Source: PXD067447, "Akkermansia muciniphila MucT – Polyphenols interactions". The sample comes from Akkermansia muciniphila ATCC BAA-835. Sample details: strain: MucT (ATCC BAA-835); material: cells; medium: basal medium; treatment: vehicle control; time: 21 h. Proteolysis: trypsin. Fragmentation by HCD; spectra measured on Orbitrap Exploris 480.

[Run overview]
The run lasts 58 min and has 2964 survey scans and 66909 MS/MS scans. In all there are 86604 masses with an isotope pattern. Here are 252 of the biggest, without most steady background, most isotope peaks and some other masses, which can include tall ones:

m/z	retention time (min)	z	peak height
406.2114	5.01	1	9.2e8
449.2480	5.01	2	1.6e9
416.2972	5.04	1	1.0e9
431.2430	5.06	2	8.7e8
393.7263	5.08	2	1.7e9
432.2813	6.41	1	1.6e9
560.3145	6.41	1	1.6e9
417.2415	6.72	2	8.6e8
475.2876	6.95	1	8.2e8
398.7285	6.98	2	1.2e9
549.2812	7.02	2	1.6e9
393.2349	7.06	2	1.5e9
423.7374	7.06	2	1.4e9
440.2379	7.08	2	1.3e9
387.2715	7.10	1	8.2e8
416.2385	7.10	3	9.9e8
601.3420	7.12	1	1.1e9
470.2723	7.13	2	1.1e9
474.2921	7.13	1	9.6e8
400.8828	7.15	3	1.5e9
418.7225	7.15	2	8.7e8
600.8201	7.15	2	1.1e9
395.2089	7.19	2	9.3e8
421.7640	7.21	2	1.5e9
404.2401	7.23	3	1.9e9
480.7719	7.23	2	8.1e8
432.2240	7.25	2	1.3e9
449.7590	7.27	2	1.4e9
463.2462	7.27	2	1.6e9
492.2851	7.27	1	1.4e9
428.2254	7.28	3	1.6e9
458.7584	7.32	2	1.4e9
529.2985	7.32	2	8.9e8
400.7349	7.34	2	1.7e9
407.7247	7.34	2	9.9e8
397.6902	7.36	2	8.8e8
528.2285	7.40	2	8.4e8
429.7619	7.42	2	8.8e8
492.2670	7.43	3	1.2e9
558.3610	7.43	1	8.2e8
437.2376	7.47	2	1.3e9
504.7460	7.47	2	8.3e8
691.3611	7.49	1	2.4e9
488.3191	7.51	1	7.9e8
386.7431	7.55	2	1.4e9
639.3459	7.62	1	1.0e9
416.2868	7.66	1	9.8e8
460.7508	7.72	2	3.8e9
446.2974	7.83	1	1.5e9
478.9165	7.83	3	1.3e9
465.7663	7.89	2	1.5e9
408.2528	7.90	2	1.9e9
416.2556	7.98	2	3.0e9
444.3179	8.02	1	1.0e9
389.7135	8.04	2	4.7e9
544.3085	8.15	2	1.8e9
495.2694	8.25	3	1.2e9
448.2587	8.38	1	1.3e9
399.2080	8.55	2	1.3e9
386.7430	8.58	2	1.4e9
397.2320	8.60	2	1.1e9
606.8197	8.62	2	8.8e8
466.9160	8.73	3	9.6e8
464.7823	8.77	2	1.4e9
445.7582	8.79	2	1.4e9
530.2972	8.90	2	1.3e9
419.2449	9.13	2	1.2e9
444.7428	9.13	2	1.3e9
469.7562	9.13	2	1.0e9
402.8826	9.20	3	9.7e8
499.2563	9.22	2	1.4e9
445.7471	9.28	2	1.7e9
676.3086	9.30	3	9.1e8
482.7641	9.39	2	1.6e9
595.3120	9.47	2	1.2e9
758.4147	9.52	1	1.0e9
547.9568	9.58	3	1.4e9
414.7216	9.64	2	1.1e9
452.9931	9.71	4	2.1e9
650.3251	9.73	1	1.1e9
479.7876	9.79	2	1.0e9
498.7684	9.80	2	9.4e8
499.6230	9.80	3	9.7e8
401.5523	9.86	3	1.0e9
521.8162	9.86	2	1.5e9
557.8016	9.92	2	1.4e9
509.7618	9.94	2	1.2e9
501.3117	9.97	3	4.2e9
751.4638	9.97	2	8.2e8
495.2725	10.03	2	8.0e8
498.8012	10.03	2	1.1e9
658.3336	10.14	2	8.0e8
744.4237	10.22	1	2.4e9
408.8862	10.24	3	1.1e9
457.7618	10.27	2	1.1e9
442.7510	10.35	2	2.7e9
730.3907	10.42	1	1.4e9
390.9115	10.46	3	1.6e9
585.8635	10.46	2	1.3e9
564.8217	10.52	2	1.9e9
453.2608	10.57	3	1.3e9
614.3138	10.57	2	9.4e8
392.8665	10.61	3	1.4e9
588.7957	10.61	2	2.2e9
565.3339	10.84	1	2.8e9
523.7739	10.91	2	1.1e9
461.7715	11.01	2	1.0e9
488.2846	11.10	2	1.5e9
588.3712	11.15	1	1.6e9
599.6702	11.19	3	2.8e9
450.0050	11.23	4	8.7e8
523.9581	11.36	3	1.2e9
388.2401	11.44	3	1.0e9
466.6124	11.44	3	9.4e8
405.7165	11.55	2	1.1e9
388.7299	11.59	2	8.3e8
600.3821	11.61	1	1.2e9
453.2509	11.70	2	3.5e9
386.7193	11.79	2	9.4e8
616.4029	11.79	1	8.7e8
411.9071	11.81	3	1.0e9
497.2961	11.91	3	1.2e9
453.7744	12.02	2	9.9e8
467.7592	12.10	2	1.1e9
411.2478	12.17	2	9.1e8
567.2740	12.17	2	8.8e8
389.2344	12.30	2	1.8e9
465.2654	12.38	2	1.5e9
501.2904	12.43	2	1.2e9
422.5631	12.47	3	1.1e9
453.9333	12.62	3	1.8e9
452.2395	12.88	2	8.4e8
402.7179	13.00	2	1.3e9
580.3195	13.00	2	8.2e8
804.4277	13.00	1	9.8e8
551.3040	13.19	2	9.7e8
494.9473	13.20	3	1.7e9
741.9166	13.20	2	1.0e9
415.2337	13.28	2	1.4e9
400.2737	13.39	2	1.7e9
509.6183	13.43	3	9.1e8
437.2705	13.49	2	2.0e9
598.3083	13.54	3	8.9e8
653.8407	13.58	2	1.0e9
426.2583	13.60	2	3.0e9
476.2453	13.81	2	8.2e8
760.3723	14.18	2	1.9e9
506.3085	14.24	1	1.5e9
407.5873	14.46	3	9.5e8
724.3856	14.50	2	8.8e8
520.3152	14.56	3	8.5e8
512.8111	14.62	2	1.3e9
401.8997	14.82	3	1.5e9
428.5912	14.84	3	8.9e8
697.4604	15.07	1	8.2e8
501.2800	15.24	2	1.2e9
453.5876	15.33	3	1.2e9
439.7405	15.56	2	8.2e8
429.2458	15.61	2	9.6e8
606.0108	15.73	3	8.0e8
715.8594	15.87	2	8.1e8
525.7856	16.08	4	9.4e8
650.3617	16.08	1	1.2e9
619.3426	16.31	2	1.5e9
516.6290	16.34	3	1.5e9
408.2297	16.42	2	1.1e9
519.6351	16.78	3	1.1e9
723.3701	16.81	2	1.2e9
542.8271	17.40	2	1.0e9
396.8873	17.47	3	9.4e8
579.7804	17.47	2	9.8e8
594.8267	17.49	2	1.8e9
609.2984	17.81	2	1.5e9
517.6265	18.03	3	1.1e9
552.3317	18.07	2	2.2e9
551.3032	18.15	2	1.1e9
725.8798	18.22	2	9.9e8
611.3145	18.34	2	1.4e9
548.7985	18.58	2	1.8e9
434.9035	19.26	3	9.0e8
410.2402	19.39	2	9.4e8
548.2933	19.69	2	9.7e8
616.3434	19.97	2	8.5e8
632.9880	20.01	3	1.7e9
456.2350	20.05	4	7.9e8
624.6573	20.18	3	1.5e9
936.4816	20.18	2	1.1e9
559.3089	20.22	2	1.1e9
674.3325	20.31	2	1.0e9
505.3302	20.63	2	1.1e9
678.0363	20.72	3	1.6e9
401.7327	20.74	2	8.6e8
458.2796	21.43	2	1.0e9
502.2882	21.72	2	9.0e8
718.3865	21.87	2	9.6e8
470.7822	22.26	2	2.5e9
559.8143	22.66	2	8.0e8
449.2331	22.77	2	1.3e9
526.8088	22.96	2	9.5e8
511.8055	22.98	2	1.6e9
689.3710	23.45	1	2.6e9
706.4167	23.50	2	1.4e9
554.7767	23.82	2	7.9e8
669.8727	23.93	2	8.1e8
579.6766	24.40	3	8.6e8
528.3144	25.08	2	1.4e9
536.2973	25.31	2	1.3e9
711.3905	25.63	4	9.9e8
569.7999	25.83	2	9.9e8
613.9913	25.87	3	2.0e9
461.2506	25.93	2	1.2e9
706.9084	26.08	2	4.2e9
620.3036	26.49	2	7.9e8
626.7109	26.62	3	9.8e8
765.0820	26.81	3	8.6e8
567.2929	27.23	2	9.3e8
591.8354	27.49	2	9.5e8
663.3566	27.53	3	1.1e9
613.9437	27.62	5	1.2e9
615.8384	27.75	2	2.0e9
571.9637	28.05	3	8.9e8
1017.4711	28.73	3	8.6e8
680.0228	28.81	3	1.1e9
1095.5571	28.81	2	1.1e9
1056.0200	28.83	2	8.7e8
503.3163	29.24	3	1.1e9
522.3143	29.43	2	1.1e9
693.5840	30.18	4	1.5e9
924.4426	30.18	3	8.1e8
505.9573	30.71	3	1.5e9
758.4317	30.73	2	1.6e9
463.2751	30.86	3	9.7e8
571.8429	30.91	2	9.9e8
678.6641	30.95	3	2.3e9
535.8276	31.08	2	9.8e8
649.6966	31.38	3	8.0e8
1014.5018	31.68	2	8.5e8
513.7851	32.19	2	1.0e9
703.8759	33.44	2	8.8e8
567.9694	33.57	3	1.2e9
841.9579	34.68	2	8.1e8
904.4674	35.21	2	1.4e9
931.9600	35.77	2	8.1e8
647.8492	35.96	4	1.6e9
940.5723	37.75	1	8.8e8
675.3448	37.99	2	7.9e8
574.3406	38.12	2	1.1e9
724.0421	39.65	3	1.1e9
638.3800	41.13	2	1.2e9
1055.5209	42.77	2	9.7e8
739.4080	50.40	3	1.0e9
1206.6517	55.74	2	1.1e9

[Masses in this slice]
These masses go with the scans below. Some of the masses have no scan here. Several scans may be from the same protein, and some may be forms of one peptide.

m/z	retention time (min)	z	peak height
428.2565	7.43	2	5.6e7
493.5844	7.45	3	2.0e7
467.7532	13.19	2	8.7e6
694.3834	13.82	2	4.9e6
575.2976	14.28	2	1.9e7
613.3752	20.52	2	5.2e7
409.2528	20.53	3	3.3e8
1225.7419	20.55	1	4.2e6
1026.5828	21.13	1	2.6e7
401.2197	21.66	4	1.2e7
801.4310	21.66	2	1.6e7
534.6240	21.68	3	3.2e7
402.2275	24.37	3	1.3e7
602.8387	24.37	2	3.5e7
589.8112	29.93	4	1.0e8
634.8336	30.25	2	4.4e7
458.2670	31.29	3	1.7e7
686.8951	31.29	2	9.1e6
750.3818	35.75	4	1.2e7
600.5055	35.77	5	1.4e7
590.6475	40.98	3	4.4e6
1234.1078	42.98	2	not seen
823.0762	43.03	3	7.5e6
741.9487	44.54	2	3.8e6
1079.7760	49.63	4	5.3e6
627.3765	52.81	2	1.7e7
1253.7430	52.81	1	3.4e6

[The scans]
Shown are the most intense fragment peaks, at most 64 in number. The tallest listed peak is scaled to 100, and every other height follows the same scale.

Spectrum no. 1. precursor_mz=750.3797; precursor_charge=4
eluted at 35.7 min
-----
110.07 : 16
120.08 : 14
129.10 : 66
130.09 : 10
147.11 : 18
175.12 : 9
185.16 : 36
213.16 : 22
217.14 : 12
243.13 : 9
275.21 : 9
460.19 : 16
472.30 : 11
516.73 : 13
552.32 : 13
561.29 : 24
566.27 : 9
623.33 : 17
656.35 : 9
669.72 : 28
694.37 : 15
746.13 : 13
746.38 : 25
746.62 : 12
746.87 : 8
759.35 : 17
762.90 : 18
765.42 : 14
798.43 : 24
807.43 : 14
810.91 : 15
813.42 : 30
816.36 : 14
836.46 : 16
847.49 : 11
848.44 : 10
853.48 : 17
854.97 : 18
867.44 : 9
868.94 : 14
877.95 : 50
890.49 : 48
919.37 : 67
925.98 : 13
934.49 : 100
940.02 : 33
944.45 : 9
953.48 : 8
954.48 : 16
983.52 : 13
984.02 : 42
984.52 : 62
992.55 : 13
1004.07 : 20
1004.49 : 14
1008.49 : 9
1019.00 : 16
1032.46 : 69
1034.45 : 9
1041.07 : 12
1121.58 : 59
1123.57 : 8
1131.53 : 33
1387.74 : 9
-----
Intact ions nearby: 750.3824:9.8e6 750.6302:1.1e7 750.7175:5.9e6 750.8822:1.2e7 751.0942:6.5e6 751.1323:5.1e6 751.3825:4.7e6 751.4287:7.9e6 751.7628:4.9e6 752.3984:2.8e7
Peak labels:
mz,ion
147.11,y1+
275.21,y2+
552.32,y4+
765.42,y6+
836.46,y7+
983.52,y8+
1387.74,y11+
694.37,y11++
762.90,y12++
813.42,y13++
877.95,y14++
934.49,y15++
623.33,y15+++
984.02,y16++
656.35,y16+++
759.35,b6+
816.36,b7+
919.37,b8+
460.19,b8++
1032.46,b9+
516.73,b9++
1131.53,b10+
566.27,b10++
944.45,b16++
1008.49,b17++
129.10,y1-H2O+
130.09,y1-NH3+
868.94,y14-H2O++
925.98,y15-NH3++
185.16,int LV-CO
213.16,int LV
243.13,int LE
110.07,immonium H
120.08,immonium F
984.52,y16++ 13C
Match: NMRLEDGCLVLETHFEKFANVNYKK (99%)
Protein: Glucan endo-1,3-beta-D-glucosidase (Amuc_0724, B2UQ26)

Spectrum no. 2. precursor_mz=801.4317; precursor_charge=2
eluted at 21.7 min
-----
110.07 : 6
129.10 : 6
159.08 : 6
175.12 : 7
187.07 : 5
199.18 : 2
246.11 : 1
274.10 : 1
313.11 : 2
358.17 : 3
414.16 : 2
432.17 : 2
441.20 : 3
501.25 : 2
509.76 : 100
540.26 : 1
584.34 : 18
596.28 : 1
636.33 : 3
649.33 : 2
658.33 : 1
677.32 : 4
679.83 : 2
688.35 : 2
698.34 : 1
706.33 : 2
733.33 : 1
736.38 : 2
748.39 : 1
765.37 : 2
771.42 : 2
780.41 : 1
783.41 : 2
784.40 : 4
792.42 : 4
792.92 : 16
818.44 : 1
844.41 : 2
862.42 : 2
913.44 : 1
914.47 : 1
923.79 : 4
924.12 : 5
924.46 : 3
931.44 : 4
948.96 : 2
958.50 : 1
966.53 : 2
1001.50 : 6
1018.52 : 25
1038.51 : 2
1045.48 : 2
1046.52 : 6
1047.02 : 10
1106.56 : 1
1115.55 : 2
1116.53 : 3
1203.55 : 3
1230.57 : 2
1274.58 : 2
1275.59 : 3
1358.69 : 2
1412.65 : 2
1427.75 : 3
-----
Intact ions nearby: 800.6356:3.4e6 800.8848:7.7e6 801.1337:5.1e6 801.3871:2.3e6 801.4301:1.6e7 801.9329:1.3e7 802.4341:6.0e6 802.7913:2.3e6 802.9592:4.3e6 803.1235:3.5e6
Peak labels:
mz,ion
175.12,y1+
636.33,y4+
765.37,y5+
1018.52,y7+
509.76,y7++
688.35,y10++
584.34,b5+
966.53,b8+
1427.75,b11+
1001.50,y7-NH3+
501.25,y7-NH3++
1116.53,y8-NH3+
1230.57,y9-NH3+
679.83,y10-NH3++
736.38,y11-NH3++
199.18,a2+
792.42,precursor-H2O++
792.92,precursor-NH3++
358.17,int KND
658.33,int PREQF
844.41,int PREQFW
Match: ILKNDPREQFWR (90%)
Protein: Glycosyl transferase family 8 (Amuc_0753, B2UQ54)
Probably mixed in: DASGTPLDDVHPVAGGTVVHASANPTHSNYGR [z=4] - b2+ 187.07, b3+ 274.10, b5+ 432.17, y6+ 733.33, y8+ 931.44, y9+ 1045.48, y11+ 1203.55

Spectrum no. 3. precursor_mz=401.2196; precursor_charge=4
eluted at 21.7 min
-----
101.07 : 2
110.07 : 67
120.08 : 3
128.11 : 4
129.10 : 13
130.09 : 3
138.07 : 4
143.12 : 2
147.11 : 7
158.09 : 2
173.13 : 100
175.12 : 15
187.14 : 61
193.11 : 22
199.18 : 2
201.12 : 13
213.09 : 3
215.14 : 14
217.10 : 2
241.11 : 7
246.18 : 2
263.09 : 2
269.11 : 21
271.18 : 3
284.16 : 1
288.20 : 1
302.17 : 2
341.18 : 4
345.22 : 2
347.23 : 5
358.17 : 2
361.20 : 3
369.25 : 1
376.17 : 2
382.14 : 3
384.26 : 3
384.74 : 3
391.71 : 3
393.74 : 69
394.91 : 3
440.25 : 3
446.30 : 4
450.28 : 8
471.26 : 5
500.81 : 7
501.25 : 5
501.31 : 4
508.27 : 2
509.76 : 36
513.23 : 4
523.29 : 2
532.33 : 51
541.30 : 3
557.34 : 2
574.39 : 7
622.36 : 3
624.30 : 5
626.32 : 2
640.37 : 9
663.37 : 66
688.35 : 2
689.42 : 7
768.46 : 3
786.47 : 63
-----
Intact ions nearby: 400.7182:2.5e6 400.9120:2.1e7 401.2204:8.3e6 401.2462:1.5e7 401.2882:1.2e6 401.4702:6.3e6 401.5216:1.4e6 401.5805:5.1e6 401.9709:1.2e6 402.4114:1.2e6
Same neutral mass as scan 2, in a different charge state and at about the same time. The peaks in common include scan 2's y1+, y7++ and y10++.
Peak labels:
mz,ion
175.12,y1+
361.20,y2+
508.27,y3+
509.76,y7++
624.30,y9++
688.35,y10++
158.09,y1-NH3+
501.25,y7-NH3++
284.16,b5-NH3++
199.18,a2+
101.07,immonium Q
120.08,immonium F
Match: ILKNDPREQFWR (90%)
Protein: Glycosyl transferase family 8 (Amuc_0753, B2UQ54)
Probably mixed in: SITLPDKVTVK [z=3] - y1+ 147.11, b2+ 201.12, y2+ 246.18, b3+ 302.17, y3+ 347.23, y4+ 446.30, y5+ 574.39, y6+ 689.42, y7+ 786.47

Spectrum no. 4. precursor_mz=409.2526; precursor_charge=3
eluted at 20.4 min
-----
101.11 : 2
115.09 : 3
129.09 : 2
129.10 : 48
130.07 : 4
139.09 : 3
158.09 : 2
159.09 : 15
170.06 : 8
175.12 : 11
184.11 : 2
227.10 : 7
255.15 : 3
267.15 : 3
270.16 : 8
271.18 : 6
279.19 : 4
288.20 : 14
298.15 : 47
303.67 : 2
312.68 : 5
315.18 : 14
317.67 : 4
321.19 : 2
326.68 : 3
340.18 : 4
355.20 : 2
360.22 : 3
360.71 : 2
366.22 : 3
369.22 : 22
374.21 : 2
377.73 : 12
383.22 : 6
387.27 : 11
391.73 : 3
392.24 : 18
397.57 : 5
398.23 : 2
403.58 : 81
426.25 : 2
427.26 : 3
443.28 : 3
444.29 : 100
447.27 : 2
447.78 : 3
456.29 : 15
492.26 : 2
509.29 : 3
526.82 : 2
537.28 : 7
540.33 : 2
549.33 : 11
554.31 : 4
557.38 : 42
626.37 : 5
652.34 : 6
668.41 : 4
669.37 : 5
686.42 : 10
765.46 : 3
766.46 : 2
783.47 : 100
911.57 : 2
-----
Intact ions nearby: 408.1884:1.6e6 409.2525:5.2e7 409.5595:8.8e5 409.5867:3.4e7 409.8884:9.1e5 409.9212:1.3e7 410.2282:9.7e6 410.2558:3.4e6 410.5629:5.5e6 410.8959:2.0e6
Peak labels:
mz,ion
175.12,y1+
288.20,y2+
387.27,y3+
444.29,y4+
557.38,y5+
279.19,y5++
686.42,y6+
783.47,y7+
392.24,y7++
911.57,y8+
456.29,y8++
549.33,y9++
315.18,b2+
158.09,b2++
443.28,b3+
540.33,b4+
669.37,b5+
391.73,b6++
271.18,y2-NH3+
427.26,y4-NH3+
668.41,y6-H2O+
765.46,y7-H2O+
447.78,y8-NH3++
298.15,b2-NH3+
426.25,b3-NH3+
652.34,b5-NH3+
101.11,a1+
403.58,precursor-NH3+++
227.10,int PE
340.18,int PEL
355.20,int KPE
159.09,immonium W
Match: KWKPELGVIR (99%)
Protein: Glucan endo-1,3-beta-D-glucosidase (Amuc_0724, B2UQ26)

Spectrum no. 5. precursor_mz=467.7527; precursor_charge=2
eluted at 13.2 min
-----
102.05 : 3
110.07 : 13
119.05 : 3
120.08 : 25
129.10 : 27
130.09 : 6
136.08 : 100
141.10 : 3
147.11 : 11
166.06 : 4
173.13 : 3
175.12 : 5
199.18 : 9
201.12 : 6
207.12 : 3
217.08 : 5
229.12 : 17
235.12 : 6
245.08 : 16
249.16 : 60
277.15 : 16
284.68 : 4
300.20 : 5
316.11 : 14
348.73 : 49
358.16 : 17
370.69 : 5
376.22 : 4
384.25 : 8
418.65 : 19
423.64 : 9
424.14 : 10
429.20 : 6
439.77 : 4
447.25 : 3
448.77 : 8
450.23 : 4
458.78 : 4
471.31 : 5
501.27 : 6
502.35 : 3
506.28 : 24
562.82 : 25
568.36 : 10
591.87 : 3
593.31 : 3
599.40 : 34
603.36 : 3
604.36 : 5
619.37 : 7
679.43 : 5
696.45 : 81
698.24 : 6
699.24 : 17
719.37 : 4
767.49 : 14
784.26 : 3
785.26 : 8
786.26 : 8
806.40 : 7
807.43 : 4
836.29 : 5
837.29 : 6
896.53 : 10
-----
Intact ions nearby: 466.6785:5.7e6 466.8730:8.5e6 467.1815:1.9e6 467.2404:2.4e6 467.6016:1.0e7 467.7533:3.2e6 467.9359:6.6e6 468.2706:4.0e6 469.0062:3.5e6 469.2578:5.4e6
Peak labels:
mz,ion
147.11,y1+
719.37,y6+
806.40,y7+
129.10,y1-H2O+
130.09,y1-NH3+
Match: KSSADWIK (90%)
Protein: Glucan endo-1,3-beta-D-glucosidase (Amuc_0724, B2UQ26)
Probably mixed in: YLIDEAPPAKRK [z=3] - b2+ 277.15, y4+ 502.35, y5+ 599.40, y6+ 696.45, y7+ 767.49, y8+ 896.53

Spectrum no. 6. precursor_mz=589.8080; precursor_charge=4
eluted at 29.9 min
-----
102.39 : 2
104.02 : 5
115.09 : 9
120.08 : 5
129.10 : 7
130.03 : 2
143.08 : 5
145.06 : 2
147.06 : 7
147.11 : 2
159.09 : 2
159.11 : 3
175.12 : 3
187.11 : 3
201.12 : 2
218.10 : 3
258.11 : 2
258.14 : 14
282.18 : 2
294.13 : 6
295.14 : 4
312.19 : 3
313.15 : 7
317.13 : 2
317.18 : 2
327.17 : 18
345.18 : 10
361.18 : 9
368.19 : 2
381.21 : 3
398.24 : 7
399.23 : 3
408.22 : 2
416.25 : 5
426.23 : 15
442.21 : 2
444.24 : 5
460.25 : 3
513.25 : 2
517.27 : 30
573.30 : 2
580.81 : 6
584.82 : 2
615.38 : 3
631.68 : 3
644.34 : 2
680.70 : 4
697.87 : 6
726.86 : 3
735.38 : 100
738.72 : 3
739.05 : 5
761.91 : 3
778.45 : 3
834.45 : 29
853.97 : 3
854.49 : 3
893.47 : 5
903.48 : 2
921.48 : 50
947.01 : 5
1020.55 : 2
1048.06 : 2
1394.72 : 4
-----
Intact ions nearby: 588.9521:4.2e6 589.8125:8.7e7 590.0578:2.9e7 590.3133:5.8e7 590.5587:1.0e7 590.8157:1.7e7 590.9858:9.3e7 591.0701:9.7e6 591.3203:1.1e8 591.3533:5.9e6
Peak labels: -
Match: unidentified

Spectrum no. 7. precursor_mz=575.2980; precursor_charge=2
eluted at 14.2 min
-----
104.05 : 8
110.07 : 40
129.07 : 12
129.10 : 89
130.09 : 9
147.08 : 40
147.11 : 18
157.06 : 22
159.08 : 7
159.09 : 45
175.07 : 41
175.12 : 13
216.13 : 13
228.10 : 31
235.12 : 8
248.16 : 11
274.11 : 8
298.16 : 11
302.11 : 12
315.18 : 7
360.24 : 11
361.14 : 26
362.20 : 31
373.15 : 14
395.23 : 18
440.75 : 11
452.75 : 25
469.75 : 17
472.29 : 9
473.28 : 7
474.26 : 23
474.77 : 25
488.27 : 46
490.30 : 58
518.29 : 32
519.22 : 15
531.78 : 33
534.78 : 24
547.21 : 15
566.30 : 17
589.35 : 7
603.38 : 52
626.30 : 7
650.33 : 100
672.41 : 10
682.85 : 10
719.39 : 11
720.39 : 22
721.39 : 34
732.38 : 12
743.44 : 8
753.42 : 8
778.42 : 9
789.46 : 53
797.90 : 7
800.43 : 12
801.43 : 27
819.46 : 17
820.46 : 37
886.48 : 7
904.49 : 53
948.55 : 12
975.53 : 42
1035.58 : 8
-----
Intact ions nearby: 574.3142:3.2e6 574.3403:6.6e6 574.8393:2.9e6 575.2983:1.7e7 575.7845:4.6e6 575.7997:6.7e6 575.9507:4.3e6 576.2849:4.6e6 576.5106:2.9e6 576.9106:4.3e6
Peak labels:
mz,ion
147.11,y1+
248.16,y2+
362.20,y3+
490.30,y4+
603.38,y5+
789.46,y6+
395.23,y6++
904.49,y7+
452.75,y7++
975.53,y8+
488.27,y8++
531.78,y9++
175.07,b2+
361.14,b4+
547.21,b5+
129.10,y1-H2O+
130.09,y1-NH3+
472.29,y4-H2O+
473.28,y4-NH3+
886.48,y7-H2O+
157.06,b2-H2O+
228.10,b3-H2O+
147.08,a2+
519.22,a5+
566.30,precursor-H2O++
159.08,int SA
302.11,int DW
373.15,int ADW
159.09,immonium W
Match: SSADWIKNTK (99%)
Protein: Glucan endo-1,3-beta-D-glucosidase (Amuc_0724, B2UQ26)

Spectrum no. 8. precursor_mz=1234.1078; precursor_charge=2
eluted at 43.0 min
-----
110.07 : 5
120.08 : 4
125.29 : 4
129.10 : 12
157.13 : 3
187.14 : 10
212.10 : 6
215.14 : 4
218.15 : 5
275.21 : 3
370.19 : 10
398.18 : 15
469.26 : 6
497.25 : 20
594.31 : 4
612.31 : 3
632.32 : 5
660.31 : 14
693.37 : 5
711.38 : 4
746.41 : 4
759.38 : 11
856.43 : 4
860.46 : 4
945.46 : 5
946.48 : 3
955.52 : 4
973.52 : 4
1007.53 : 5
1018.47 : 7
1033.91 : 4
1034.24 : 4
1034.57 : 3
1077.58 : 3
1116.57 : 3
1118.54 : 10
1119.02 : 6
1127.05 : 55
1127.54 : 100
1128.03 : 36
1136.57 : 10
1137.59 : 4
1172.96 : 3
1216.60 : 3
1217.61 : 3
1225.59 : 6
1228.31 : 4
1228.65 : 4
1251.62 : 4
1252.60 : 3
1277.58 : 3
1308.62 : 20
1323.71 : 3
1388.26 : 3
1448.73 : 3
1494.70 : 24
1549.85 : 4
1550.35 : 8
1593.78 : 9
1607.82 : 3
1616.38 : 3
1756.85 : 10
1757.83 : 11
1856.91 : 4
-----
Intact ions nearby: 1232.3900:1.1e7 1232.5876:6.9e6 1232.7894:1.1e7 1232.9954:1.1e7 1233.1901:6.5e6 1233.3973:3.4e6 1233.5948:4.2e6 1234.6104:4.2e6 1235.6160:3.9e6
Peak labels:
mz,ion
218.15,y2+
746.41,y7+
860.46,y8+
1007.53,y9+
1136.57,y10+
1308.62,y12+
1494.70,y13+
1593.78,y14+
1756.85,y15+
1127.05,y20++
215.14,b2+
612.31,b6+
711.38,b7+
973.52,b9+
129.10,y1-H2O+
1118.54,y20-NH3++
594.31,b6-H2O+
693.37,b7-H2O+
856.43,b8-H2O+
955.52,b9-H2O+
187.14,a2+
1225.59,precursor-NH3++
212.10,int PGG
398.18,int PGGW
497.25,int PGGWV
660.31,int PGGWVY
120.08,immonium F
Match: TLPGGWVYVWGDEFNGSRIDAK (99%)
Protein: Glucan endo-1,3-beta-D-glucosidase (Amuc_0724, B2UQ26)

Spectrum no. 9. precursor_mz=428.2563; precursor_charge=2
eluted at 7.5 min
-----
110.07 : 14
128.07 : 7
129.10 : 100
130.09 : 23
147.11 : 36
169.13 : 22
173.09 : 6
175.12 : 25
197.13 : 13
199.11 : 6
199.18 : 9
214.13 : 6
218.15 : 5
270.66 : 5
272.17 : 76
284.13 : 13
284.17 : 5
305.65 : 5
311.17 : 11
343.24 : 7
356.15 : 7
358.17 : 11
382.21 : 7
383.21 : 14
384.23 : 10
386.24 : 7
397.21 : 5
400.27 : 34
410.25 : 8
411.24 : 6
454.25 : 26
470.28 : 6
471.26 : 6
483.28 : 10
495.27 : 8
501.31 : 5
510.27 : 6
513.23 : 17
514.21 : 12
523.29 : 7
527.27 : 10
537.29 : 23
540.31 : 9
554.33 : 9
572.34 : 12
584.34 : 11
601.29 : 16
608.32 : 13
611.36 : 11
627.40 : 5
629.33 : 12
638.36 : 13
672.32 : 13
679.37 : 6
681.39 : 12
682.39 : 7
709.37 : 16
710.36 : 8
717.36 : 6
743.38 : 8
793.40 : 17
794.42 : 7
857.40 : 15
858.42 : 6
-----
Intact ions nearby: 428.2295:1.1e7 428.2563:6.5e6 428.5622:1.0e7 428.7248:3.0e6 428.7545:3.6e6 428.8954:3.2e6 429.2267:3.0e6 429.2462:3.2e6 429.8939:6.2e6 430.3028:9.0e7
Peak labels:
mz,ion
147.11,y1+
218.15,y2+
386.24,y4+
470.28,b4+
284.17,b5++
638.36,b6+
129.10,y1-H2O+
130.09,y1-NH3+
382.21,b3-NH3+
311.17,b6-NH3++
Match: ERIAPAAK (30%)
Probably mixed in: KTPVNAAM[Oxidation]AAHR [z=3] - y1+ 175.12, y3+ 383.21, y4+ 454.25, b5+ 540.31, y5+ 601.29, b6+ 611.36, y6+ 672.32, b7+ 682.39, y8+ 857.40

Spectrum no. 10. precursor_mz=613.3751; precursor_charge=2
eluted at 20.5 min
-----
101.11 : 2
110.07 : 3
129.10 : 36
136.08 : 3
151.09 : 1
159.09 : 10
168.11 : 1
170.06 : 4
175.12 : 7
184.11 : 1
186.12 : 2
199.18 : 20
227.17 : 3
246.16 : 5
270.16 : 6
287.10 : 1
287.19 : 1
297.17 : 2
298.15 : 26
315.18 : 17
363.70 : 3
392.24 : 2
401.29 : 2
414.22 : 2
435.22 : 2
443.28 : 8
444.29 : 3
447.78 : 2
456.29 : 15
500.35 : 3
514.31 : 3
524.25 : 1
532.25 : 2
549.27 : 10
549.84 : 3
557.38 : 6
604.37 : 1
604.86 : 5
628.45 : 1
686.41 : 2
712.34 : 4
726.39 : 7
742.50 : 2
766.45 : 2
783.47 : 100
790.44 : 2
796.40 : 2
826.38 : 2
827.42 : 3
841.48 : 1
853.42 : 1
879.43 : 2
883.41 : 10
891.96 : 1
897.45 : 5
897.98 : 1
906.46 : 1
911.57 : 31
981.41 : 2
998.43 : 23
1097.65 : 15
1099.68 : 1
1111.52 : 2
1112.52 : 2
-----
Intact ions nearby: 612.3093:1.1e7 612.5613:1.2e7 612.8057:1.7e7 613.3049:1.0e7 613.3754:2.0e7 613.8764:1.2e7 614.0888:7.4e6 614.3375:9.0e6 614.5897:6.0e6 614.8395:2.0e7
The same neutral mass as scan 4, in a different charge state and at about the same time. Recurring here: that scan's y1+, y4+, y5+, y6+, y7+, y7++, y8+ and y8++.
Peak labels:
mz,ion
175.12,y1+
444.29,y4+
557.38,y5+
686.41,y6+
783.47,y7+
392.24,y7++
911.57,y8+
456.29,y8++
1097.65,y9+
315.18,b2+
443.28,b3+
766.45,y7-NH3+
447.78,y8-NH3++
297.17,b2-H2O+
298.15,b2-NH3+
101.11,a1+
287.19,a2+
604.37,precursor-H2O++
604.86,precursor-NH3++
159.09,immonium W
Match: KWKPELGVIR (99%)
Protein: Glucan endo-1,3-beta-D-glucosidase (Amuc_0724, B2UQ26)
Probably mixed in: LIDGNYPNYR [z=2] - b2+ 227.17, y5+ 712.34, y6+ 826.38, y7+ 883.41, y8+ 998.43, y9+ 1111.52

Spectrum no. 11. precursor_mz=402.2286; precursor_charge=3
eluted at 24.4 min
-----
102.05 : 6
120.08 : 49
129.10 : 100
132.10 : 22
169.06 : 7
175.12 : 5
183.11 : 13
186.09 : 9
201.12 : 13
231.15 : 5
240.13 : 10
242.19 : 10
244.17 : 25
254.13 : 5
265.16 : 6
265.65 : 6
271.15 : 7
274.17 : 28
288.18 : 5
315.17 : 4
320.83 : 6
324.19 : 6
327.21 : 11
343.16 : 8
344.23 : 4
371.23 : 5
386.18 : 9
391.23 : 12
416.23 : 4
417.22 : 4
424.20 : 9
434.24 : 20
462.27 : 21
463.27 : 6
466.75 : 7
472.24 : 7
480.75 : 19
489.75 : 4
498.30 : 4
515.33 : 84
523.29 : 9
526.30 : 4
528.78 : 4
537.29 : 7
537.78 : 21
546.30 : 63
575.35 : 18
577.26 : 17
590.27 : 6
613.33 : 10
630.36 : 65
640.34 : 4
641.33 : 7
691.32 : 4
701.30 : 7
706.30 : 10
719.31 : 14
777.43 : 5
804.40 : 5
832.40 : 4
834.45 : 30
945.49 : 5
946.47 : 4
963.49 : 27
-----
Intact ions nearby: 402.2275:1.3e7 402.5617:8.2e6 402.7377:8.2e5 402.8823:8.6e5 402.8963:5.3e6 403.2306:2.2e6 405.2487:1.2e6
Peak labels:
mz,ion
132.10,y1+
515.33,y4+
630.36,y5+
777.43,y6+
834.45,y7+
963.49,y8+
546.30,y9++
242.19,b2+
371.23,b3+
480.75,b8++
537.29,b9++
498.30,y4-NH3+
613.33,y5-NH3+
946.47,y8-NH3+
537.78,y9-NH3++
472.24,b8-NH3++
528.78,b9-NH3++
271.15,int NR
315.17,int KEG
386.18,int DNR
102.05,immonium E
120.08,immonium F
Match: LKEGFDNRLL (99%)
Protein: Glycosyl transferase family 8 (Amuc_0753, B2UQ54)

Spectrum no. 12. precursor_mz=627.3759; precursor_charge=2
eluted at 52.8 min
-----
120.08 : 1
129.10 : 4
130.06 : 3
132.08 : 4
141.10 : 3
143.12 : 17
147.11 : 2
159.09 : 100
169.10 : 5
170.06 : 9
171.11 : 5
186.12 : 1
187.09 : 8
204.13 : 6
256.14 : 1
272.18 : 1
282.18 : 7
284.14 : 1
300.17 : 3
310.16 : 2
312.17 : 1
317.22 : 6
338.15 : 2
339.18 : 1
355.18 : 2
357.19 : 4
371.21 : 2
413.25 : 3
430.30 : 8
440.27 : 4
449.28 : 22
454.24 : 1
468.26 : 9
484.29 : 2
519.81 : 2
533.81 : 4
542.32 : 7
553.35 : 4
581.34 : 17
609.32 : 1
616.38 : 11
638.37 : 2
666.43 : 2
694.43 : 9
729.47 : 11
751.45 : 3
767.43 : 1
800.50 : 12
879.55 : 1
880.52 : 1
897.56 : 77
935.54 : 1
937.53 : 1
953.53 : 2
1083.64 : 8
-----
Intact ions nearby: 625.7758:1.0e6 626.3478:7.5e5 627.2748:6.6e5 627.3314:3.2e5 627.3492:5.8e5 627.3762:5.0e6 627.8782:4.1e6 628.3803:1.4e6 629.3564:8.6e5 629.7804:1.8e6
Peak labels:
mz,ion
147.11,y1+
204.13,y2+
317.22,y3+
430.30,y4+
616.38,y5+
729.47,y6+
800.50,y7+
897.56,y8+
449.28,y8++
1083.64,y9+
542.32,y9++
171.11,b2+
357.19,b3+
454.24,b4+
638.37,b6+
937.53,b8+
129.10,y1-H2O+
186.12,y2-H2O+
533.81,y9-NH3++
339.18,b3-H2O+
143.12,a2+
141.10,int PA-CO
169.10,int PA
256.14,int WP-CO
272.18,int IW-CO
282.18,int PAI
284.14,int WP
300.17,int IW
355.18,int WPA
371.21,int AIW
413.25,int IWL
468.26,int IWPA
484.29,int AIWL
581.34,int PAIWL
694.43,int PAIWLL
159.09,immonium W
Match: GIWPAIWLLGK (99%)
Protein: Glucan endo-1,3-beta-D-glucosidase (Amuc_0724, B2UQ26)

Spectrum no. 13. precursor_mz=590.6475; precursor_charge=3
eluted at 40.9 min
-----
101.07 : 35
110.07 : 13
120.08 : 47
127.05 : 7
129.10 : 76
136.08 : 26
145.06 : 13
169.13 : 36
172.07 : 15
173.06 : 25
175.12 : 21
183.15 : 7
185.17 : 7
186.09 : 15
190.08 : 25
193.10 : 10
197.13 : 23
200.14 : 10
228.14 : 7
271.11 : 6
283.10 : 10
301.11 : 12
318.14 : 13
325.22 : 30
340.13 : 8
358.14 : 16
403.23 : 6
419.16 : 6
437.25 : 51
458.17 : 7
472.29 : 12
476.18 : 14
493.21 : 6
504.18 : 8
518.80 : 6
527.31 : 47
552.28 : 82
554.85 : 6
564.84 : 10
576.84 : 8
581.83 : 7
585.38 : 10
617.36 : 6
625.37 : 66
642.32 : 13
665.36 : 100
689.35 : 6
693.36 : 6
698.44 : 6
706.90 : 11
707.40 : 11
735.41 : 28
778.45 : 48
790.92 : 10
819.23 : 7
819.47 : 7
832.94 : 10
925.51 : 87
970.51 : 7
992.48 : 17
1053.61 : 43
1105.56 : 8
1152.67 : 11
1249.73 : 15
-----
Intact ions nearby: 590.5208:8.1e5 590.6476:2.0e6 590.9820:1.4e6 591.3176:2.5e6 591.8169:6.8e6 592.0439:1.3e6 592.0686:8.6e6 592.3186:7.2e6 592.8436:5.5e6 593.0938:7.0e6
Peak labels:
mz,ion
175.12,y1+
437.25,y3+
552.28,y4+
665.36,y5+
778.45,y6+
925.51,y7+
1053.61,y8+
527.31,y8++
1152.67,y9+
576.84,y9++
1249.73,y10+
625.37,y10++
706.90,y11++
735.41,y12++
173.06,b2+
301.11,b3+
358.14,b4+
992.48,b9+
1105.56,b10+
518.80,y8-NH3++
790.92,y13-NH3++
283.10,b3-H2O+
340.13,b4-H2O+
504.18,b5-NH3+
145.06,a2+
169.13,int PV-CO
186.09,int GQ
197.13,int PV
318.14,int GYP
325.22,int PVK
472.29,int PVKF
101.07,immonium Q
120.08,immonium F
136.08,immonium Y
707.40,y11++ 13C
Match: DGQGYPVKFLIDYVR (99%)
Protein: Glucan endo-1,3-beta-D-glucosidase (Amuc_0724, B2UQ26)

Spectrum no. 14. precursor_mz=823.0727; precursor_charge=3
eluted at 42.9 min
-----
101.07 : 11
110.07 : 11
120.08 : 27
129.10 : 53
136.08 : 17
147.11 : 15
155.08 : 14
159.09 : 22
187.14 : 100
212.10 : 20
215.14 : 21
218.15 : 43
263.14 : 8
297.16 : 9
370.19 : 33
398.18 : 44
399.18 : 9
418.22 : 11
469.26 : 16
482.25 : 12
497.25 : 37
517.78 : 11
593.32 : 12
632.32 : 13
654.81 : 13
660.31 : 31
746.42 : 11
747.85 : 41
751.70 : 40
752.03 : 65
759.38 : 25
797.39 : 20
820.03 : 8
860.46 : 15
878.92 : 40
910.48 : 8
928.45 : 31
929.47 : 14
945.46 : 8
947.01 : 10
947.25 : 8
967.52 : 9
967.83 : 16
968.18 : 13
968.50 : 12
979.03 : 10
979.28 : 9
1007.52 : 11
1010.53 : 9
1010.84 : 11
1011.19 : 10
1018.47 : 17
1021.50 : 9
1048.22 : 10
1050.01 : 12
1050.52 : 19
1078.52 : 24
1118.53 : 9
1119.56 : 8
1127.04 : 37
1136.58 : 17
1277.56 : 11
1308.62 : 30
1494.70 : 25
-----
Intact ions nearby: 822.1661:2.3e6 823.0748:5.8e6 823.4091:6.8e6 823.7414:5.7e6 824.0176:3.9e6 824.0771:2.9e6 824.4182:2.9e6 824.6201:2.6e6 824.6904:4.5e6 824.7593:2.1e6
The same neutral mass as scan 8, at another charge and at about the same time. Recurring here: that scan's y2+, y7+, y8+, y9+, y10+, y12+, y13+ and y20++.
Peak labels:
mz,ion
147.11,y1+
218.15,y2+
746.42,y7+
860.46,y8+
1007.52,y9+
1136.58,y10+
1308.62,y12+
654.81,y12++
1494.70,y13+
747.85,y13++
797.39,y14++
878.92,y15++
928.45,y16++
1021.50,y17++
1050.01,y18++
1078.52,y19++
1127.04,y20++
751.70,y20+++
215.14,b2+
129.10,y1-H2O+
1118.53,y20-NH3++
187.14,a2+
155.08,int PG
212.10,int PGG
263.14,int VY
398.18,int PGGW
497.25,int PGGWV
660.31,int PGGWVY
120.08,immonium F
136.08,immonium Y
159.09,immonium W
752.03,y20+++ 13C
1050.52,y18++ 13C
Match: TLPGGWVYVWGDEFNGSRIDAK (99%)
Protein: Glucan endo-1,3-beta-D-glucosidase (Amuc_0724, B2UQ26)

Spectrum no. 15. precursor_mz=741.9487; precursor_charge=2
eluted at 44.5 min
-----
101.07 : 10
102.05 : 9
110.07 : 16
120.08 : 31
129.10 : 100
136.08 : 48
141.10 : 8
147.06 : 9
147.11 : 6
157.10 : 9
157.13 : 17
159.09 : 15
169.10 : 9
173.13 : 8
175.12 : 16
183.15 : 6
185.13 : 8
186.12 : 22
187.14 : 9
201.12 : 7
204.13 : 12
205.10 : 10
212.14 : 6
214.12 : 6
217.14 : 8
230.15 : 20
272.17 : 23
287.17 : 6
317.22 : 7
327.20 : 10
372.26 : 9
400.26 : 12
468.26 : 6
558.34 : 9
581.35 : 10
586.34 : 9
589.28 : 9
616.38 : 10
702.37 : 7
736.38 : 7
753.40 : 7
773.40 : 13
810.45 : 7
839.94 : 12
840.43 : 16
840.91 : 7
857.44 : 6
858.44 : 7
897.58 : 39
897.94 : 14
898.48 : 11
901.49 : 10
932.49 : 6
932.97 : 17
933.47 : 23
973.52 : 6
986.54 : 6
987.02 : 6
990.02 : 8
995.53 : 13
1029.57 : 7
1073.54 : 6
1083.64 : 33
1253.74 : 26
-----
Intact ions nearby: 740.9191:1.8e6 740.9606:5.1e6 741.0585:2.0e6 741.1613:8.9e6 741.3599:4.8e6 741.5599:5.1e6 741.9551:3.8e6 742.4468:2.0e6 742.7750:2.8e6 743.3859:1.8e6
Compared with scan 12, this peptide measures about 229.15 Da heavier. The peaks in common include scan 12's y1+, y2+, y3+, y5+ and y9+. Moved by the same mass: that scan's b2+ to 400.26 (b4+ here), b3+ to 586.34 (b5+ here).
Peak labels:
mz,ion
147.11,y1+
204.13,y2+
317.22,y3+
616.38,y5+
1083.64,y9+
1253.74,y11+
230.15,b2+
287.17,b3+
400.26,b4+
586.34,b5+
129.10,y1-H2O+
186.12,y2-H2O+
212.14,b2-H2O+
372.26,a4+
558.34,a5+
159.09,immonium W
Match: TKGIWPAIWLLGK (99%)
Protein: Glucan endo-1,3-beta-D-glucosidase (Amuc_0724, B2UQ26)

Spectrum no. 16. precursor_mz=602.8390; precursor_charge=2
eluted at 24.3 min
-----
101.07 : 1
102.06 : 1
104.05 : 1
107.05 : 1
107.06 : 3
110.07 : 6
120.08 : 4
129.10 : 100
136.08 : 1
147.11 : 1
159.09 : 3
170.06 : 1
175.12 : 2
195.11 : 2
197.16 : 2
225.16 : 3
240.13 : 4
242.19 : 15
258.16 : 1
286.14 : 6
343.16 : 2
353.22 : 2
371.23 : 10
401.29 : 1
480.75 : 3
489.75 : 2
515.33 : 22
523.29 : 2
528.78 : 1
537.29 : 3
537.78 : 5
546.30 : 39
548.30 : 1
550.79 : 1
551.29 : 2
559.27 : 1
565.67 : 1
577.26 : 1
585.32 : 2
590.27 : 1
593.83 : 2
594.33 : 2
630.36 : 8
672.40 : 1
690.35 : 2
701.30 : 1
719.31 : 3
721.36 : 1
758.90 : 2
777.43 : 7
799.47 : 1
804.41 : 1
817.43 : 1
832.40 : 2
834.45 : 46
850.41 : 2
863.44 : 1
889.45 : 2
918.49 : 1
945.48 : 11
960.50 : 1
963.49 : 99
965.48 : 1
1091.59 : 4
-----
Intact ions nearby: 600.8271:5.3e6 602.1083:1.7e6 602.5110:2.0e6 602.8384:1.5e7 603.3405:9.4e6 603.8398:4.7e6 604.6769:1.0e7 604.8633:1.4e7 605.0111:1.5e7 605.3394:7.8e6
Same neutral mass as scan 11, at another charge and at about the same time. Recurring here: scan 11's b8++, b9++, y4+, y5+, y6+, y7+, y8+ and y9++.
Peak labels:
mz,ion
401.29,y3+
515.33,y4+
630.36,y5+
777.43,y6+
834.45,y7+
963.49,y8+
1091.59,y9+
546.30,y9++
242.19,b2+
371.23,b3+
690.35,b6+
480.75,b8++
537.29,b9++
817.43,y7-NH3+
945.48,y8-H2O+
537.78,y9-NH3++
225.16,b2-NH3+
353.22,b3-H2O+
528.78,b9-NH3++
593.83,precursor-H2O++
594.33,precursor-NH3++
102.06,immonium E
120.08,immonium F
Match: LKEGFDNRLL (99%)
Protein: Glycosyl transferase family 8 (Amuc_0753, B2UQ54)

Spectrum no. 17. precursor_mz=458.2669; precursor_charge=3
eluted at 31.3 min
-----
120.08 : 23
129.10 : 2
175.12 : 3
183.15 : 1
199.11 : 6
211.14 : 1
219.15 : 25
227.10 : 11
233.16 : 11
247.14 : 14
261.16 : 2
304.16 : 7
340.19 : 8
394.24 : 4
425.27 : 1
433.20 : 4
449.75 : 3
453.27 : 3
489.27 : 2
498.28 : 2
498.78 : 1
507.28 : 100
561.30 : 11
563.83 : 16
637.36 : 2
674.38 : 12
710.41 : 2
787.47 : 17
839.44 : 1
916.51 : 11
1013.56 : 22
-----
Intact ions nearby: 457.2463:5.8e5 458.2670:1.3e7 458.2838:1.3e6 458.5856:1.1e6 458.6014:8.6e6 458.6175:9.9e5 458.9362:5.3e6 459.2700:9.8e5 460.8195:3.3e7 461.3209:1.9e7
Peak labels:
mz,ion
175.12,y1+
304.16,y2+
433.20,y3+
561.30,y4+
674.38,y5+
787.47,y6+
394.24,y6++
916.51,y7+
1013.56,y8+
507.28,y8++
563.83,y9++
637.36,y10++
247.14,b2+
449.75,y7-H2O++
498.28,y8-H2O++
498.78,y8-NH3++
219.15,a2+
183.15,int IP-CO
199.11,int PE-CO
211.14,int IP
227.10,int PE
233.16,int FI-CO
261.16,int FI
340.19,int IPE
453.27,int IPEL
710.41,int PELLKE
120.08,immonium F
Match: VFIPELLKEER (99%)
Protein: Glycosyl transferase family 8 (Amuc_0753, B2UQ54)

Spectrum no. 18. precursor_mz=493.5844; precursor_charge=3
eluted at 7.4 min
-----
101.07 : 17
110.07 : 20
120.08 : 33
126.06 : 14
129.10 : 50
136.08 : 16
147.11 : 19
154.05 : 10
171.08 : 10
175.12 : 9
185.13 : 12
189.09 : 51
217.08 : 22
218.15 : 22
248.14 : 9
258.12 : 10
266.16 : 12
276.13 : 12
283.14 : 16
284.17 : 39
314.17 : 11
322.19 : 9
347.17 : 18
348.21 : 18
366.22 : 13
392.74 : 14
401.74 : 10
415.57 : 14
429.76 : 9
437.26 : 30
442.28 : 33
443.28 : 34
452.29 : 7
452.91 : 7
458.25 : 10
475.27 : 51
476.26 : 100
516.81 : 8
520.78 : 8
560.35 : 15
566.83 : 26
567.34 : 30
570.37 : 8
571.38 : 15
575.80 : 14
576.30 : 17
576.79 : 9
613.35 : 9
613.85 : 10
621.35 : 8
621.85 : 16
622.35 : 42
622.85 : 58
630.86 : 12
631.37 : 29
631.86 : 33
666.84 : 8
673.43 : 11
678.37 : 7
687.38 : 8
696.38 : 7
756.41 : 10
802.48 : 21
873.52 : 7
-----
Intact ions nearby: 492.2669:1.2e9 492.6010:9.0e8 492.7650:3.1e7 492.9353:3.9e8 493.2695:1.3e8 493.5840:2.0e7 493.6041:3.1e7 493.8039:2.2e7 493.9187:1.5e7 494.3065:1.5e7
Peak labels:
mz,ion
147.11,y1+
218.15,y2+
520.78,y9++
129.10,y1-H2O+
575.80,y10-H2O++
576.30,y10-NH3++
283.14,a2+
101.07,immonium Q
110.07,immonium H
120.08,immonium F
136.08,immonium Y
Match: FYQTKEHAQQAK (90%)
Protein: Glucan endo-1,3-beta-D-glucosidase (Amuc_0724, B2UQ26)

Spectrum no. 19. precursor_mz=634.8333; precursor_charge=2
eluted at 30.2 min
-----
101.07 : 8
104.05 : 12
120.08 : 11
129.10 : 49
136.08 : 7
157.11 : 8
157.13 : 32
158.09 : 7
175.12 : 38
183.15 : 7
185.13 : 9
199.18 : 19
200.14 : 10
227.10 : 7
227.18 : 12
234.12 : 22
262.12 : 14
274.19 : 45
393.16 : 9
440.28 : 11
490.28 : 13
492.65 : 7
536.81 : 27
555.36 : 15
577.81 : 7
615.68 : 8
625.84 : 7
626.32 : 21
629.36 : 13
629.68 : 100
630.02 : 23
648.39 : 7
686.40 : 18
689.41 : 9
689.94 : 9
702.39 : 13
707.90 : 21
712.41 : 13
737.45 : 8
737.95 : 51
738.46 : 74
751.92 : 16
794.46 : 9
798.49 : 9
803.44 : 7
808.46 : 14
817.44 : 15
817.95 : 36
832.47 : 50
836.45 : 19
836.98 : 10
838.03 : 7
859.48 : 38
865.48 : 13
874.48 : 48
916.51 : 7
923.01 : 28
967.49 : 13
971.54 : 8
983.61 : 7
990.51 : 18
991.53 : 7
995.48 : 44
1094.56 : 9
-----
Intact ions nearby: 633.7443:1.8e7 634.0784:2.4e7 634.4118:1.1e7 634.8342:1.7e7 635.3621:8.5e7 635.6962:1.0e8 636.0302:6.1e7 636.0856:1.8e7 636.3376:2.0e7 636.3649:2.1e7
Peak labels:
mz,ion
175.12,y1+
274.19,y2+
577.81,y9++
262.12,b2+
393.16,b3+
995.48,b8+
157.11,y1-H2O+
158.09,y1-NH3+
712.41,y6-NH3+
859.48,y7-NH3+
990.51,y8-NH3+
234.12,a2+
967.49,a8+
626.32,precursor-NH3++
104.05,immonium M
120.08,immonium F
Match: NFMFGRLEVR (99%)
Protein: Glucan endo-1,3-beta-D-glucosidase (Amuc_0724, B2UQ26)

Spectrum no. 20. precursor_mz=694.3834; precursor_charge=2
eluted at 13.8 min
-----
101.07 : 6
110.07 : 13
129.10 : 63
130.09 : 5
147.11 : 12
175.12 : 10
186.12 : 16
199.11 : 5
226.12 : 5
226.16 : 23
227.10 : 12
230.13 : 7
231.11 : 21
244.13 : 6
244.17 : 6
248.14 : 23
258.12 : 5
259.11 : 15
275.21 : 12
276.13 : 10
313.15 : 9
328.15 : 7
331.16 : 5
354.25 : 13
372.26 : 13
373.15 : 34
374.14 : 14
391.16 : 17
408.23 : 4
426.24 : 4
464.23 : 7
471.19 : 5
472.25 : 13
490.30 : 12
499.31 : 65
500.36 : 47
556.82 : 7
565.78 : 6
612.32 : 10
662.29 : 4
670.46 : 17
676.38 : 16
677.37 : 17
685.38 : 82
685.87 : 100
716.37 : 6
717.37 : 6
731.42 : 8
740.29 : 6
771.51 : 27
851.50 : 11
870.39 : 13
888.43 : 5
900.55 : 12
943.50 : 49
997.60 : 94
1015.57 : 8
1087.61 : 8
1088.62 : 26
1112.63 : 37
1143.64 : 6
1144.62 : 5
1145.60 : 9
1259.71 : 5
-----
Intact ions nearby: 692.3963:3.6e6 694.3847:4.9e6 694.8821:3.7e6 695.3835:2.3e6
Peak labels:
mz,ion
147.11,y1+
275.21,y2+
500.36,y4+
670.46,y6+
771.51,y7+
900.55,y8+
997.60,y9+
499.31,y9++
1112.63,y10+
556.82,y10++
1259.71,y11+
276.13,b2+
391.16,b3+
129.10,y1-H2O+
130.09,y1-NH3+
490.30,y9-H2O++
258.12,b2-H2O+
259.11,b2-NH3+
373.15,b3-H2O+
374.14,b3-NH3+
471.19,b4-NH3+
870.39,b8-H2O+
612.32,b11-H2O++
101.07,a1+
248.14,a2+
685.38,precursor-H2O++
685.87,precursor-NH3++
199.11,int PE-CO
226.16,int PK
227.10,int PE
328.15,int PET
354.25,int PKK
Match: QFDPETGLPKKK (98%)
Protein: Glucan endo-1,3-beta-D-glucosidase (Amuc_0724, B2UQ26)

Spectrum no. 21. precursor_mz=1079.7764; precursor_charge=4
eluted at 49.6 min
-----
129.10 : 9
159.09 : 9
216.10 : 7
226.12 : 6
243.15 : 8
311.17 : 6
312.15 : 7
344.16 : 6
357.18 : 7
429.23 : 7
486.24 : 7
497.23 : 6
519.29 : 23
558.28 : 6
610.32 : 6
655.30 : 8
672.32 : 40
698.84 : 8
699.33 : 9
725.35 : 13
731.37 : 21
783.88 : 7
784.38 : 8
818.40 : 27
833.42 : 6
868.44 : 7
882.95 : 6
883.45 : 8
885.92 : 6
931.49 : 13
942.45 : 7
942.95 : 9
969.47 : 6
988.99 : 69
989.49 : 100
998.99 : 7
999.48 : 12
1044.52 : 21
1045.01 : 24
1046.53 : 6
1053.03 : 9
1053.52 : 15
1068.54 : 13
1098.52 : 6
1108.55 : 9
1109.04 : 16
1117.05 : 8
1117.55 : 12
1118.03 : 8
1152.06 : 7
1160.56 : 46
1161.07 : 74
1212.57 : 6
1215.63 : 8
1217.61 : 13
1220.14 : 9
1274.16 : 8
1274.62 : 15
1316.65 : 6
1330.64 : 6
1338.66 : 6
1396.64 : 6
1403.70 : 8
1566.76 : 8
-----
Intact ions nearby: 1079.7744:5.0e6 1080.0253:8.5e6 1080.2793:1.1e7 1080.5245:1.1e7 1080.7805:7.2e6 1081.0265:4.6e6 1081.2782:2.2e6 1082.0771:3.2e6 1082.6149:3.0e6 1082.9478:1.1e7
Peak labels:
mz,ion
519.29,y5+
731.37,y7+
818.40,y8+
931.49,y9+
1068.54,y10+
1215.63,y11+
1316.65,y12+
1403.70,y13+
1566.76,y14+
783.88,y14++
833.42,y15++
882.95,y16++
988.99,y18++
1053.03,y19++
1117.05,y20++
1160.56,y21++
1338.66,y24++
243.15,b2+
429.23,b3+
486.24,b4+
672.32,b5+
868.44,b7+
698.84,b12++
942.45,b16++
998.99,b17++
357.18,y7-H2O++
1044.52,y19-NH3++
1152.06,y21-NH3++
226.12,b2-NH3+
655.30,b5-NH3+
216.10,int SQ
311.17,int PVN
312.15,int PDV
344.16,int SQQ
558.28,int KWGW
610.32,int PVNGEI
159.09,immonium W
699.33,b12++ 13C
784.38,y14++ 13C
883.45,y16++ 13C
942.95,b16++ 13C
989.49,y18++ 13C
999.48,b17++ 13C
1117.55,y20++ 13C
1161.07,y21++ 13C
Match: NKWGWPVNGEIDMLENISQQPDVVYSTFHLSPDGVSTR (99%)
Protein: Glucan endo-1,3-beta-D-glucosidase (Amuc_0724, B2UQ26)

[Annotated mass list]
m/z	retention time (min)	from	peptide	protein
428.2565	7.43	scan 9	ERIAPAAK (only a guess)	-
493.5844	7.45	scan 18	FYQTKEHAQQAK	Glucan endo-1,3-beta-D-glucosidase (B2UQ26)
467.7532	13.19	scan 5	KSSADWIK	Glucan endo-1,3-beta-D-glucosidase (B2UQ26)
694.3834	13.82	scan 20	QFDPETGLPKKK	Glucan endo-1,3-beta-D-glucosidase (B2UQ26)
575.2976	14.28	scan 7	SSADWIKNTK	Glucan endo-1,3-beta-D-glucosidase (B2UQ26)
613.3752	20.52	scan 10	KWKPELGVIR	Glucan endo-1,3-beta-D-glucosidase (B2UQ26)
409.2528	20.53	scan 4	KWKPELGVIR	Glucan endo-1,3-beta-D-glucosidase (B2UQ26)
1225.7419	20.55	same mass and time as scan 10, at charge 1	KWKPELGVIR	Glucan endo-1,3-beta-D-glucosidase (B2UQ26)
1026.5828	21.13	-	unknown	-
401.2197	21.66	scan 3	ILKNDPREQFWR	Glycosyl transferase family 8 (B2UQ54)
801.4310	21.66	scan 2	ILKNDPREQFWR	Glycosyl transferase family 8 (B2UQ54)
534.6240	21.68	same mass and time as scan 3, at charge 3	ILKNDPREQFWR	Glycosyl transferase family 8 (B2UQ54)
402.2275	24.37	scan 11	LKEGFDNRLL	Glycosyl transferase family 8 (B2UQ54)
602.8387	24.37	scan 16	LKEGFDNRLL	Glycosyl transferase family 8 (B2UQ54)
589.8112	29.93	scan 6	unknown	-
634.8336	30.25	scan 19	NFMFGRLEVR	Glucan endo-1,3-beta-D-glucosidase (B2UQ26)
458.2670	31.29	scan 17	VFIPELLKEER	Glycosyl transferase family 8 (B2UQ54)
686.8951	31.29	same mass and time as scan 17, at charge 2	VFIPELLKEER	Glycosyl transferase family 8 (B2UQ54)
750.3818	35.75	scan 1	NMRLEDGCLVLETHFEKFANVNYKK	Glucan endo-1,3-beta-D-glucosidase (B2UQ26)
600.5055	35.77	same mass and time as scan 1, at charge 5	NMRLEDGCLVLETHFEKFANVNYKK	Glucan endo-1,3-beta-D-glucosidase (B2UQ26)
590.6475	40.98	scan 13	DGQGYPVKFLIDYVR	Glucan endo-1,3-beta-D-glucosidase (B2UQ26)
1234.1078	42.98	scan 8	TLPGGWVYVWGDEFNGSRIDAK	Glucan endo-1,3-beta-D-glucosidase (B2UQ26)
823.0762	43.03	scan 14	TLPGGWVYVWGDEFNGSRIDAK	Glucan endo-1,3-beta-D-glucosidase (B2UQ26)
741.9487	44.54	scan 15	TKGIWPAIWLLGK	Glucan endo-1,3-beta-D-glucosidase (B2UQ26)
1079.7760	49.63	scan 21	NKWGWPVNGEIDMLENISQQPDVVYSTFHLSPDGVSTR	Glucan endo-1,3-beta-D-glucosidase (B2UQ26)
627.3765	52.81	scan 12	GIWPAIWLLGK	Glucan endo-1,3-beta-D-glucosidase (B2UQ26)
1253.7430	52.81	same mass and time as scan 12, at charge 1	GIWPAIWLLGK	Glucan endo-1,3-beta-D-glucosidase (B2UQ26)

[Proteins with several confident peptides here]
- Scans 1, 4, 5, 7, 8, 10, 12, 13, 14, 15, 18, 19, 20 and 21: 12 peptides of Glucan endo-1,3-beta-D-glucosidase (Amuc_0724, B2UQ26). These scans cover residues 13-44, 58-92, 108-117, 123-173 and 252-290 of its 290 residues.
- Scans 2, 3, 11, 16 and 17: 3 peptides of Glycosyl transferase family 8 (Amuc_0753, B2UQ54). These scans cover residues 97-107, 229-240 and 319-328 of its 328 residues.